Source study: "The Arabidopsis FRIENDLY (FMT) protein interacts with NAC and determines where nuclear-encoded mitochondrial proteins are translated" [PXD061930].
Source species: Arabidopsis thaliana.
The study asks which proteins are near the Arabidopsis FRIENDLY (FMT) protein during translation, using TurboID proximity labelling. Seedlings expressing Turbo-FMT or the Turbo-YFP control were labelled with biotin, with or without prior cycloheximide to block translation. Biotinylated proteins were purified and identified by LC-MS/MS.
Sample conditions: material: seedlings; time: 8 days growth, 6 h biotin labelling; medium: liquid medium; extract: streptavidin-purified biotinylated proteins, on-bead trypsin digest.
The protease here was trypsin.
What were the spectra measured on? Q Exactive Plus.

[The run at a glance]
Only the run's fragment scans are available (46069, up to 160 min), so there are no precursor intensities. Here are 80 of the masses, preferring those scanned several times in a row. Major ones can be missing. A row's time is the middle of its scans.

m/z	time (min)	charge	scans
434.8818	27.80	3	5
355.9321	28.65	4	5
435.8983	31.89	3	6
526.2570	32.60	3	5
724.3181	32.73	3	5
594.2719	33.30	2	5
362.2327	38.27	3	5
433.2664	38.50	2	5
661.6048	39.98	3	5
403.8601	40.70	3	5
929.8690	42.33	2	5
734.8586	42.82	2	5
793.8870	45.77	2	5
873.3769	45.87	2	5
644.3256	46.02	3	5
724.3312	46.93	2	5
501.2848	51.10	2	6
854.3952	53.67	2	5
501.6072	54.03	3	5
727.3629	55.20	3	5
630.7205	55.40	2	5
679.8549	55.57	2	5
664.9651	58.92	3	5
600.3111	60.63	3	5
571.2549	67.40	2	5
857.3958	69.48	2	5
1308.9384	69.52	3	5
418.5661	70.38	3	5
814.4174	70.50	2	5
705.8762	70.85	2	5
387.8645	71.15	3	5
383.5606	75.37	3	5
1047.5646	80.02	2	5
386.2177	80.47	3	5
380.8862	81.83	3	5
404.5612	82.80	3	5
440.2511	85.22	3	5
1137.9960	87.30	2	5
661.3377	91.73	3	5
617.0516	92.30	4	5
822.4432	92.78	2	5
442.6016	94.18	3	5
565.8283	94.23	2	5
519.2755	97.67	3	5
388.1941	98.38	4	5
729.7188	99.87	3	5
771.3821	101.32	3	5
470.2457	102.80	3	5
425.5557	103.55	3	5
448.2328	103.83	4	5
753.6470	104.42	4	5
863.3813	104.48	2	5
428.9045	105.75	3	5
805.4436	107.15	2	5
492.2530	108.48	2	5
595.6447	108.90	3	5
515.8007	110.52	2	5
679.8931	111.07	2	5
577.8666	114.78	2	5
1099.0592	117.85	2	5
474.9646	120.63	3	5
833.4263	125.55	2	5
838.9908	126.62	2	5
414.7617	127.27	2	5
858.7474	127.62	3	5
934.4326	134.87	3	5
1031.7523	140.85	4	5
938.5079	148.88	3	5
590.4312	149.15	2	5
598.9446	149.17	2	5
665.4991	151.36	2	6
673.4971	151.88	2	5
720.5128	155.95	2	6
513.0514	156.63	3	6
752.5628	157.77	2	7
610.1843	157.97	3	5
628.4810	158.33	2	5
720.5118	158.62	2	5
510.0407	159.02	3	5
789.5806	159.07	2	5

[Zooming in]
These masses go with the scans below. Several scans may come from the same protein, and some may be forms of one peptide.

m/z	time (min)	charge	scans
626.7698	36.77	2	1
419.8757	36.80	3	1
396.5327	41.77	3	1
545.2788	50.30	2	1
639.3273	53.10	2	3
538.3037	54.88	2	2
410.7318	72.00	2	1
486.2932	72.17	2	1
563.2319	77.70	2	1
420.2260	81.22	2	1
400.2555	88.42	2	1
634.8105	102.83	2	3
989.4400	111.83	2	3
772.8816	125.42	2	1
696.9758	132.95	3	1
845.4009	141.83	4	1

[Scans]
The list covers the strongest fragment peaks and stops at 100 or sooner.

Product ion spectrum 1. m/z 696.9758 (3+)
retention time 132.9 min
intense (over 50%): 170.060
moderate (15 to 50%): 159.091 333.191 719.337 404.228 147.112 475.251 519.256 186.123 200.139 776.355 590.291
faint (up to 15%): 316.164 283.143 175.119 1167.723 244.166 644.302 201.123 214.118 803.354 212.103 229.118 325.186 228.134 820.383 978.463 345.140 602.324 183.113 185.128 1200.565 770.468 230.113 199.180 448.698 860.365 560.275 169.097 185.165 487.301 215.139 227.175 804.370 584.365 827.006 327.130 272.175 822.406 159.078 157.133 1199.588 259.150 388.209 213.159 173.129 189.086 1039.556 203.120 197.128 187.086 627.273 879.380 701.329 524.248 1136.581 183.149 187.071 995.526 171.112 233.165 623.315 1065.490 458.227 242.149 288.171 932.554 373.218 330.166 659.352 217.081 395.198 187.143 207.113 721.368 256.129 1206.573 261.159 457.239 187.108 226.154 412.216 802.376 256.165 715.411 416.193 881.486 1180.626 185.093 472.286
Likeliest peptide: no confident match

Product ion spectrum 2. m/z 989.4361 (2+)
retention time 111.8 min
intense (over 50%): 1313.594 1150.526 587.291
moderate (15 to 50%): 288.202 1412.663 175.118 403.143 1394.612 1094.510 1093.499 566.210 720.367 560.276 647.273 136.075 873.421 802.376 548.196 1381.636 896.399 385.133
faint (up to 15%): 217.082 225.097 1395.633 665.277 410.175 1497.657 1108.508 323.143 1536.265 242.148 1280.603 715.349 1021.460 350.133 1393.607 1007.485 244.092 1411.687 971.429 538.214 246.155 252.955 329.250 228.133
Likeliest peptide: DTEGYVYGGYASQPWER (99%)
Protein: Uncharacterized protein (AN1_LOCUS21441, A0A654FYT1)
Fragment annotation: 175.118: y1 +R; 587.291: y4 +PWE; 715.349: y5 +Q; 802.376: y6 +S; 873.421: y7 +A; 1093.499: y9 +GY; 1150.526: y10 +G; 1313.594: y11 +Y; 1412.663: y12 +V; 217.082: b2 +DT; 403.143: b4 +EG; 566.210: b5 +Y; 665.277: b6 +V; 1395.633: y12-NH3; 385.133: b4-H2O; 548.196: b5-H2O; 647.273: b6-H2O; 538.214: a5; 350.133: int. EGY; 136.075: immonium Y; 1094.510: y9 13C

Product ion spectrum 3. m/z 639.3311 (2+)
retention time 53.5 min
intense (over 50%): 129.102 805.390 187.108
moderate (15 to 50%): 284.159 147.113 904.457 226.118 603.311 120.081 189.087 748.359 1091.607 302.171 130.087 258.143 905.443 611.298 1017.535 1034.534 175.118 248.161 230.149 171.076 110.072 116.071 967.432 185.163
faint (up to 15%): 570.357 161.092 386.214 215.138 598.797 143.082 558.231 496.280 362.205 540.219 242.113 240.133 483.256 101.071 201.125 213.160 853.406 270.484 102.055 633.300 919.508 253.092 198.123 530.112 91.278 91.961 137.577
Likeliest peptide: none found

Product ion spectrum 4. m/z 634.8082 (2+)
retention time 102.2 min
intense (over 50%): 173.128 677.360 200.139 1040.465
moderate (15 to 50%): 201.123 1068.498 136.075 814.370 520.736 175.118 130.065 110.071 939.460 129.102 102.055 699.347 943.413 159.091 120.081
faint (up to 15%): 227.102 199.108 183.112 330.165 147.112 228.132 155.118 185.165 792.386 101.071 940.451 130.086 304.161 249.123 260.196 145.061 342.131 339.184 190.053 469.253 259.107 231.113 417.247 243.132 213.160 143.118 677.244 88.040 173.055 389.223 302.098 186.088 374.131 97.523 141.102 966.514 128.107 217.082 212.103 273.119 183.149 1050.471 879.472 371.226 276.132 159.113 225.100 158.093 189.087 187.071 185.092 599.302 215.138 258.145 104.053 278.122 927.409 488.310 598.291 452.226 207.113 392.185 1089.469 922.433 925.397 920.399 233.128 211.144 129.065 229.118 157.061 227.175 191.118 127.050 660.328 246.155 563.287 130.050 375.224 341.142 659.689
Likeliest peptide: SIEFDPYIER (90%)
Protein: 1-aminocyclopropane-1-carboxylate oxidase homolog 12 (At5g59540, Q9LTH7)
Fragment annotation: 175.118: y1 +R; 304.161: y2 +E; 417.247: y3 +I; 677.360: y5 +PY; 339.184: y5²⁺; 792.386: y6 +D; 939.460: y7 +F; 1068.498: y8 +E; 201.123: b2 +SI; 330.165: b3 +E; 158.093: y1-NH3; 660.328: y5-NH3; 922.433: y7-NH3; 183.112: b2-H2O; 173.128: a2; 88.040: immonium D; 102.055: immonium E; 120.081: immonium F; 136.075: immonium Y

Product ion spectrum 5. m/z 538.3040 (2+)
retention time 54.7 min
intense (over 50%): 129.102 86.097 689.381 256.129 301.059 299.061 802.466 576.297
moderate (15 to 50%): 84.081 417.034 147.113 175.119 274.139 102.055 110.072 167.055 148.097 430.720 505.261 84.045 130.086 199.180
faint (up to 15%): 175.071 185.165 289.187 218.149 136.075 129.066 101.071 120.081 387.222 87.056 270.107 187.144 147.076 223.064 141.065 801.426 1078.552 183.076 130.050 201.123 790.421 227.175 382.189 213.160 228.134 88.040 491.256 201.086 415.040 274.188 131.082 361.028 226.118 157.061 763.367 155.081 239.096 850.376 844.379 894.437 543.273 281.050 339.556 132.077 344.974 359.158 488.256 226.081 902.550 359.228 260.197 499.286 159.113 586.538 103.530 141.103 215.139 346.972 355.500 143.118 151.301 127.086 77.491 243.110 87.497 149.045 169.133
Likeliest peptide: SSVILASEAAK (99%)
Protein: hypothetical protein (AT9943_LOCUS16861, A0A7G2F177)
Fragment annotation: 147.113: y1 +K; 218.149: y2 +A; 289.187: y3 +A; 505.261: y5 +SE; 576.297: y6 +A; 689.381: y7 +L; 802.466: y8 +I; 175.071: b2 +SS; 274.139: b3 +V; 387.222: b4 +I; 129.102: y1-H2O; 130.086: y1-NH3; 201.123: y2-NH3; 157.061: b2-H2O; 256.129: b3-H2O; 147.076: a2; 359.228: a4; 359.158: int. ASEA; 84.045: immonium E-H2O; 84.081: immonium K-NH3; 86.097: immonium L/I; 102.055: immonium E

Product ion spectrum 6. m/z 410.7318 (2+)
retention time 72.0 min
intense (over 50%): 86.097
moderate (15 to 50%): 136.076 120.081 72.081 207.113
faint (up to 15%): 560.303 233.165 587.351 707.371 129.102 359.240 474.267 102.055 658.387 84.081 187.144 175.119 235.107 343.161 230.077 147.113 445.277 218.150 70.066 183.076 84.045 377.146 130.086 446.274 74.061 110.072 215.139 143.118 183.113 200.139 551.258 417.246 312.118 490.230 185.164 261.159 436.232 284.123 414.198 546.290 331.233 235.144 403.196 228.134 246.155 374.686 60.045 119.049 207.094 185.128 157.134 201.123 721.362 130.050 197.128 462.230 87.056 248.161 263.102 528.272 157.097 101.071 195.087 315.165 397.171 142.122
Likeliest peptide: LFDNLAK (99%)
Protein: Outer envelope pore protein 37, chloroplastic (OEP37, O80565)
Fragment annotation: 147.113: y1 +K; 218.150: y2 +A; 331.233: y3 +L; 445.277: y4 +N; 560.303: y5 +D; 707.371: y6 +F; 261.159: b2 +LF; 490.230: b4 +DN; 129.102: y1-H2O; 130.086: y1-NH3; 200.139: y2-H2O; 201.123: y2-NH3; 233.165: a2; 157.134: int. LA-CO; 185.128: int. LA; 228.134: int. NL; 230.077: int. DN; 235.107: int. FD-CO; 263.102: int. FD; 343.161: int. DNL; 377.146: int. FDN; 414.198: int. DNLA; 84.081: immonium K-NH3; 86.097: immonium L/I; 87.056: immonium N; 120.081: immonium F

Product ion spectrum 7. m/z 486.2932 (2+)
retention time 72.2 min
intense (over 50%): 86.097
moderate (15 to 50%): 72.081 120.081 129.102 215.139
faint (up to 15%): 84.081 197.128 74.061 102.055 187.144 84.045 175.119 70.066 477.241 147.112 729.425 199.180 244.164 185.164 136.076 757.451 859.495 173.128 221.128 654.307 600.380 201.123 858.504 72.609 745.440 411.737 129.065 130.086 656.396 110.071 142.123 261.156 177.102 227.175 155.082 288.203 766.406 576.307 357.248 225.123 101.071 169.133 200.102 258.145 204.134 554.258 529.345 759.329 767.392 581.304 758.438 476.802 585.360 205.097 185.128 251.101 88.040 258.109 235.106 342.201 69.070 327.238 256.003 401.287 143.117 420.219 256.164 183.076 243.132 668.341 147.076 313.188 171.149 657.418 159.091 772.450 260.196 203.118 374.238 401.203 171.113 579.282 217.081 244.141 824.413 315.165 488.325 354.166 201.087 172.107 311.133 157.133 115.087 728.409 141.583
Likeliest peptide: LTTAVELPK (99%)
Protein: CCR4-NOT transcription complex subunit 11 (AN1_LOCUS22628, A0A654G253)
Fragment annotation: 147.112: y1 +K; 244.164: y2 +P; 357.248: y3 +L; 585.360: y5 +VE; 656.396: y6 +A; 757.451: y7 +T; 858.504: y8 +T; 215.139: b2 +LT; 728.409: b7; 129.102: y1-H2O; 130.086: y1-NH3; 197.128: b2-H2O; 187.144: a2; 342.201: int. VEL; 401.203: int. TAVE; 70.066: immonium P; 72.081: immonium V; 74.061: immonium T; 84.045: immonium E-H2O; 84.081: immonium K-NH3; 86.097: immonium L/I; 102.055: immonium E

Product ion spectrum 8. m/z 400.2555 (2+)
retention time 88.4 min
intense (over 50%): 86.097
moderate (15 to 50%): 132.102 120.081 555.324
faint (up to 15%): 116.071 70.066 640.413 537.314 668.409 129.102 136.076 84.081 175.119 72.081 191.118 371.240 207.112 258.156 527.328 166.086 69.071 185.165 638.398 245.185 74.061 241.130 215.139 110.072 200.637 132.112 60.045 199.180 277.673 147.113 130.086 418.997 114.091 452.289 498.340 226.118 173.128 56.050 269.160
Likeliest peptide: no peptide assigned

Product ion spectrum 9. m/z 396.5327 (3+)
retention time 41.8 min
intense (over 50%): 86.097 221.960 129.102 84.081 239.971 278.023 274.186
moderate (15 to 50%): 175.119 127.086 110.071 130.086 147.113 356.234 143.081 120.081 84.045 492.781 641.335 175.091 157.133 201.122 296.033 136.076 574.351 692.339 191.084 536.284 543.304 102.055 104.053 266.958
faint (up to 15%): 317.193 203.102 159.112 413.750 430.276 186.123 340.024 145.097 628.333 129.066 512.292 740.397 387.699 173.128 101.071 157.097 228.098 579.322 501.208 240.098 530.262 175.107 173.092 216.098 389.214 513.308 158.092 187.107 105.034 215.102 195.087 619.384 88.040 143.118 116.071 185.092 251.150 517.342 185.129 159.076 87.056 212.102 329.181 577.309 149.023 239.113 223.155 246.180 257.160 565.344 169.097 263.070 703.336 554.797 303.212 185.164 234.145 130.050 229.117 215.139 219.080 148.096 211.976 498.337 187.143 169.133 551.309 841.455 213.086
Likeliest peptide: AMGSTVETHVR (90%)
Protein: Serine/threonine-protein kinase TOR (TOR, Q9FR53)
Fragment annotation: 175.119: y1 +R; 274.186: y2 +V; 512.292: y4 +TH; 641.335: y5 +E; 740.397: y6 +V; 841.455: y7 +T; 158.092: y1-NH3; 257.160: y2-NH3; 175.091: a2; 84.045: immonium E-H2O; 102.055: immonium E; 104.053: immonium M; 110.071: immonium H

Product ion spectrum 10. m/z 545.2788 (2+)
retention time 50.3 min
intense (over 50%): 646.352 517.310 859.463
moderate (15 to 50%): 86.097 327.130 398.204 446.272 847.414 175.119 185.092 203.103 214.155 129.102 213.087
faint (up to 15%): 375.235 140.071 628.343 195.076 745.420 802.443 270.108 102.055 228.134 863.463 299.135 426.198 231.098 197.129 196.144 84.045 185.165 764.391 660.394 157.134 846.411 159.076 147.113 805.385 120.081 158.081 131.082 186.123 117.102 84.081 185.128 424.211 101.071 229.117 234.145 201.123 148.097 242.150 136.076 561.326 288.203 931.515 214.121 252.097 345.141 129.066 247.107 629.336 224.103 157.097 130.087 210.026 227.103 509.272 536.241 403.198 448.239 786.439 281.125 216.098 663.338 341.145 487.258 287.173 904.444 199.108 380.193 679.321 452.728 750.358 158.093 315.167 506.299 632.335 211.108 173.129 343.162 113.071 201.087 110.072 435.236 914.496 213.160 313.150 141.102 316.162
Likeliest peptide: ETGGVEAASLR (99%)
Protein: hypothetical protein (AT9943_LOCUS16861, A0A7G2F177)
Fragment annotation: 175.119: y1 +R; 288.203: y2 +L; 375.235: y3 +S; 446.272: y4 +A; 517.310: y5 +A; 646.352: y6 +E; 745.420: y7 +V; 802.443: y8 +G; 859.463: y9 +G; 231.098: b2 +ET; 345.141: b4 +GG; 158.093: y1-NH3; 628.343: y6-H2O; 315.167: y6-NH3²⁺; 213.087: b2-H2O; 270.108: b3-H2O; 327.130: b4-H2O; 426.198: b5-H2O; 102.055: a1; 203.103: a2; 129.102: int. GV-CO; 131.082: int. TG-CO; 157.097: int. GV; 159.076: int. TG; 173.129: int. SL-CO; 201.087: int. EA; 201.123: int. SL; 211.108: int. VE-H2O; 216.098: int. TGG; 229.117: int. VE; 343.162: int. GGVE; 84.045: immonium E-H2O; 86.097: immonium L/I

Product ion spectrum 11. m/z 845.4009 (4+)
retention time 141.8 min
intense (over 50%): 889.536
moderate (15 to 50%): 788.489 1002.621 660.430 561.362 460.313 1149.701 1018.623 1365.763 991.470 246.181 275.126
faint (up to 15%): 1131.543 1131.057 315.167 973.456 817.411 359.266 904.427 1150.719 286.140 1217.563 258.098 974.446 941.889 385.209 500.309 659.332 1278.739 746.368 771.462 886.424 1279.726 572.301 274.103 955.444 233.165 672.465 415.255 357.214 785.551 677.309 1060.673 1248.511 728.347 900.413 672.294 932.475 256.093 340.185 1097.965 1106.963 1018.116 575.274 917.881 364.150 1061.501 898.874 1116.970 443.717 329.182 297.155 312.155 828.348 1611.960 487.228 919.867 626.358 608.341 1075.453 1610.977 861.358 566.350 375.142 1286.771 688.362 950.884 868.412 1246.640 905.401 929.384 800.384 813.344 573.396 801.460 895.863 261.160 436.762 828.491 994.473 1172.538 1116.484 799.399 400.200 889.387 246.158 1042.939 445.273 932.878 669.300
Likeliest peptide: unidentified

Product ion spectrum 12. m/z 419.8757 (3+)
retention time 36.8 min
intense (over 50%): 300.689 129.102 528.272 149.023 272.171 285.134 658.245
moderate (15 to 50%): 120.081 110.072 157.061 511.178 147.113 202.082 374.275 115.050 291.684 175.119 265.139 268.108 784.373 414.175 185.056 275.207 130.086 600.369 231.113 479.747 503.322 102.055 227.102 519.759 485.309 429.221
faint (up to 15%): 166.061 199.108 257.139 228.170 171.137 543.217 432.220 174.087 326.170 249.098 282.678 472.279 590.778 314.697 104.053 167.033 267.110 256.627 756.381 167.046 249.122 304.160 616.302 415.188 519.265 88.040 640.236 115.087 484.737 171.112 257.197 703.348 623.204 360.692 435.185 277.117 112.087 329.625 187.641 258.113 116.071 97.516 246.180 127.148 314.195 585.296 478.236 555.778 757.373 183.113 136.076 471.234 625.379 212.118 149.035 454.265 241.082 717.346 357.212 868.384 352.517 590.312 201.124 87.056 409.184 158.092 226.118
Likeliest peptide: FHEEDPEVKK (99%)
Protein: 1-aminocyclopropane-1-carboxylate oxidase homolog 12 (At5g59540, Q9LTH7) (or a close relative)
Fragment annotation: 147.113: y1 +K; 275.207: y2 +K; 374.275: y3 +V; 187.641: y3²⁺; 503.322: y4 +E; 600.369: y5 +P; 300.689: y5²⁺; 555.778: y9²⁺; 285.134: b2 +FH; 414.175: b3 +E; 543.217: b4 +E; 658.245: b5 +D; 329.625: b5²⁺; 129.102: y1-H2O; 130.086: y1-NH3; 257.197: y2-H2O; 485.309: y4-H2O; 291.684: y5-H2O²⁺; 478.236: y8-H2O²⁺; 640.236: b5-H2O; 257.139: a2; 326.170: int. PEV; 357.212: int. EVK; 454.265: int. PEVK; 511.178: int. HEED; 88.040: immonium D; 102.055: immonium E; 110.072: immonium H; 120.081: immonium F

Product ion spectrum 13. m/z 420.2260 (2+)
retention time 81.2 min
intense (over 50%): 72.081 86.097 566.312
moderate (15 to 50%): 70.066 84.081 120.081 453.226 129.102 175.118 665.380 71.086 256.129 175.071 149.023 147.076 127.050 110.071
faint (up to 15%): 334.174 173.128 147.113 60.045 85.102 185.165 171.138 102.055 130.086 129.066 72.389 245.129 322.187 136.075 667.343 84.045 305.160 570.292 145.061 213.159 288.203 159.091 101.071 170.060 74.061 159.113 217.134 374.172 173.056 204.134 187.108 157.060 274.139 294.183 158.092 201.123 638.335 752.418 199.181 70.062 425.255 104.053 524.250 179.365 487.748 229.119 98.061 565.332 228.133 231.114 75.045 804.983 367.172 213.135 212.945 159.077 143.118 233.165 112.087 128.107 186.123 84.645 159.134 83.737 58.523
Likeliest peptide: SSVLMFR (99%)
Protein: Outer envelope pore protein 37, chloroplastic (OEP37, O80565)
Fragment annotation: 175.118: y1 +R; 322.187: y2 +F; 453.226: y3 +M; 566.312: y4 +L; 665.380: y5 +V; 752.418: y6 +S; 175.071: b2 +SS; 274.139: b3 +V; 158.092: y1-NH3; 305.160: y2-NH3; 157.060: b2-H2O; 256.129: b3-H2O; 60.045: a1; 147.076: a2; 159.113: int. SV-CO; 185.165: int. VL-CO; 187.108: int. SV; 213.159: int. VL; 72.081: immonium V; 86.097: immonium L/I; 104.053: immonium M; 112.087: immonium R-NH3; 120.081: immonium F

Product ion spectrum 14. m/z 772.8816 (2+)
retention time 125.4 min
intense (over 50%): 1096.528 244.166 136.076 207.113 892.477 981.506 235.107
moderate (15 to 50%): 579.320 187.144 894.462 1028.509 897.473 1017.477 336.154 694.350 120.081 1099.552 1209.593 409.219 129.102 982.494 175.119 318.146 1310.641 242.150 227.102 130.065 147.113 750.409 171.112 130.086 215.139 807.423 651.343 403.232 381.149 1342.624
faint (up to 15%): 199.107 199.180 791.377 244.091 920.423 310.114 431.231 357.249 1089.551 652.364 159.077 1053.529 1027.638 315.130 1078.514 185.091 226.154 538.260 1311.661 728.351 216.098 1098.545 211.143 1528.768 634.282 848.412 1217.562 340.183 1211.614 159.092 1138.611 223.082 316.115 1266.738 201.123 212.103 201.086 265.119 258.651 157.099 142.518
Likeliest peptide: AYTLDSSLDGLSFR (99%)
Protein: Cyclic phosphodiesterase (At4g18930, O04147)
Fragment annotation: 175.119: y1 +R; 409.219: y3 +SF; 579.320: y5 +GL; 694.350: y6 +D; 807.423: y7 +L; 894.462: y8 +S; 981.506: y9 +S; 1096.528: y10 +D; 1209.593: y11 +L; 1310.641: y12 +T; 235.107: b2 +AY; 336.154: b3 +T; 1078.514: y10-H2O; 728.351: y13-H2O²⁺; 318.146: b3-H2O; 431.231: b4-H2O; 207.113: a2; 171.112: int. GL; 187.144: int. TL-CO; 201.123: int. SL; 215.139: int. TL; 265.119: int. YT; 120.081: immonium F; 136.076: immonium Y

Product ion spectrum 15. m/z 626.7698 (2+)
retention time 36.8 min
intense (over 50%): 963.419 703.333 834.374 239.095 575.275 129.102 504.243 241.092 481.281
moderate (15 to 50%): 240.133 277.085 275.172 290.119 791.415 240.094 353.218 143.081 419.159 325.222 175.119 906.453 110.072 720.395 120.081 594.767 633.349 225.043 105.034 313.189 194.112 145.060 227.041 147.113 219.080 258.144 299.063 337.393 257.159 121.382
Likeliest peptide: AAM[Oxidation]EMQAEAER (99%)
Protein: hypothetical protein (AT9943_LOCUS16861, A0A7G2F177)
Fragment annotation: 175.119: y1 +R; 504.243: y4 +EAE; 575.275: y5 +A; 703.333: y6 +Q; 834.374: y7 +M; 963.419: y8 +E; 143.081: b2 +AA; 290.119: b3 +M[Oxidation]; 419.159: b4 +E; 594.767: precursor-CH4SO²⁺

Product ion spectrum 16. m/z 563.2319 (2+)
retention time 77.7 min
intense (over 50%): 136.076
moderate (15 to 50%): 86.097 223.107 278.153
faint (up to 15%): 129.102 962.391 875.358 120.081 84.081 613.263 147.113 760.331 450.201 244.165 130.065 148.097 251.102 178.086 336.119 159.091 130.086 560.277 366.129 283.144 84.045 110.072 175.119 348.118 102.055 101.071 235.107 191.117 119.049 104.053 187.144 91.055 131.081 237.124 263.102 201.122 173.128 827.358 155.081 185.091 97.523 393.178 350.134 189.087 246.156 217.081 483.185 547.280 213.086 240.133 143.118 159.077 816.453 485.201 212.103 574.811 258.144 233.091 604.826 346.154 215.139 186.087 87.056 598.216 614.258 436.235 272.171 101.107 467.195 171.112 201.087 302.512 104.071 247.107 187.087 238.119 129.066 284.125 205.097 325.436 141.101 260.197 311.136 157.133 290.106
Likeliest peptide: YSDFYGDMK (99%)
Protein: Uncharacterized protein (AN1_LOCUS21441, A0A654FYT1)
Fragment annotation: 147.113: y1 +K; 278.153: y2 +M; 393.178: y3 +D; 450.201: y4 +G; 613.263: y5 +Y; 760.331: y6 +F; 875.358: y7 +D; 962.391: y8 +S; 251.102: b2 +YS; 366.129: b3 +D; 129.102: y1-H2O; 130.086: y1-NH3; 233.091: b2-H2O; 348.118: b3-H2O; 223.107: a2; 235.107: int. DF-CO; 263.102: int. DF; 283.144: int. FY-CO; 311.136: int. FY; 336.119: int. YGD; 350.134: int. SDF; 483.185: int. DFYG; 84.081: immonium K-NH3; 101.107: immonium K; 104.053: immonium M; 120.081: immonium F; 136.076: immonium Y

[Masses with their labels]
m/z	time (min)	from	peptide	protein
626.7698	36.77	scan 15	AAM[Oxidation]EMQAEAER	hypothetical protein (A0A7G2F177)
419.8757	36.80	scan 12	FHEEDPEVKK	At5g59540 (or a close relative)
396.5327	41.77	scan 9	AMGSTVETHVR	TOR
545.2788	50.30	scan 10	ETGGVEAASLR	hypothetical protein (A0A7G2F177)
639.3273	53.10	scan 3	unassigned	-
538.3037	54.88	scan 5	SSVILASEAAK	hypothetical protein (A0A7G2F177)
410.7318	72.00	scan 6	LFDNLAK	OEP37
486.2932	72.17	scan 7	LTTAVELPK	CCR4-NOT transcription complex subunit 11 (A0A654G253)
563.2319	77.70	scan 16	YSDFYGDMK	Uncharacterized protein (A0A654FYT1)
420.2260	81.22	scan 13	SSVLMFR	OEP37
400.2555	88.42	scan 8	unassigned	-
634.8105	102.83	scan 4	SIEFDPYIER	At5g59540
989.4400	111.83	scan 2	DTEGYVYGGYASQPWER	Uncharacterized protein (A0A654FYT1)
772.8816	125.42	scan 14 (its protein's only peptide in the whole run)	AYTLDSSLDGLSFR	At4g18930 (rests on one peptide)
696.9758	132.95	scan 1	unassigned	-
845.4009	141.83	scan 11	unassigned	-

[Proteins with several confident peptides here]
- Scans 2 and 16: 2 peptides of Uncharacterized protein (AN1_LOCUS21441, A0A654FYT1). These scans cover residues 272-297 of its 424 residues.
- Scans 4 and 12: 2 peptides of 1-aminocyclopropane-1-carboxylate oxidase homolog 12 (At5g59540, Q9LTH7). These scans cover residues 6-15 and 115-124 of its 366 residues. 1 of the peptides could also come from a close relative.
- Scans 5, 10 and 15: 3 peptides of hypothetical protein (AT9943_LOCUS16861, A0A7G2F177). These scans cover residues 213-223, 248-258 and 292-302 of its 589 residues.
- Scans 6 and 13: 2 peptides of Outer envelope pore protein 37, chloroplastic (OEP37, O80565). These scans cover residues 76-82 and 330-336 of its 343 residues.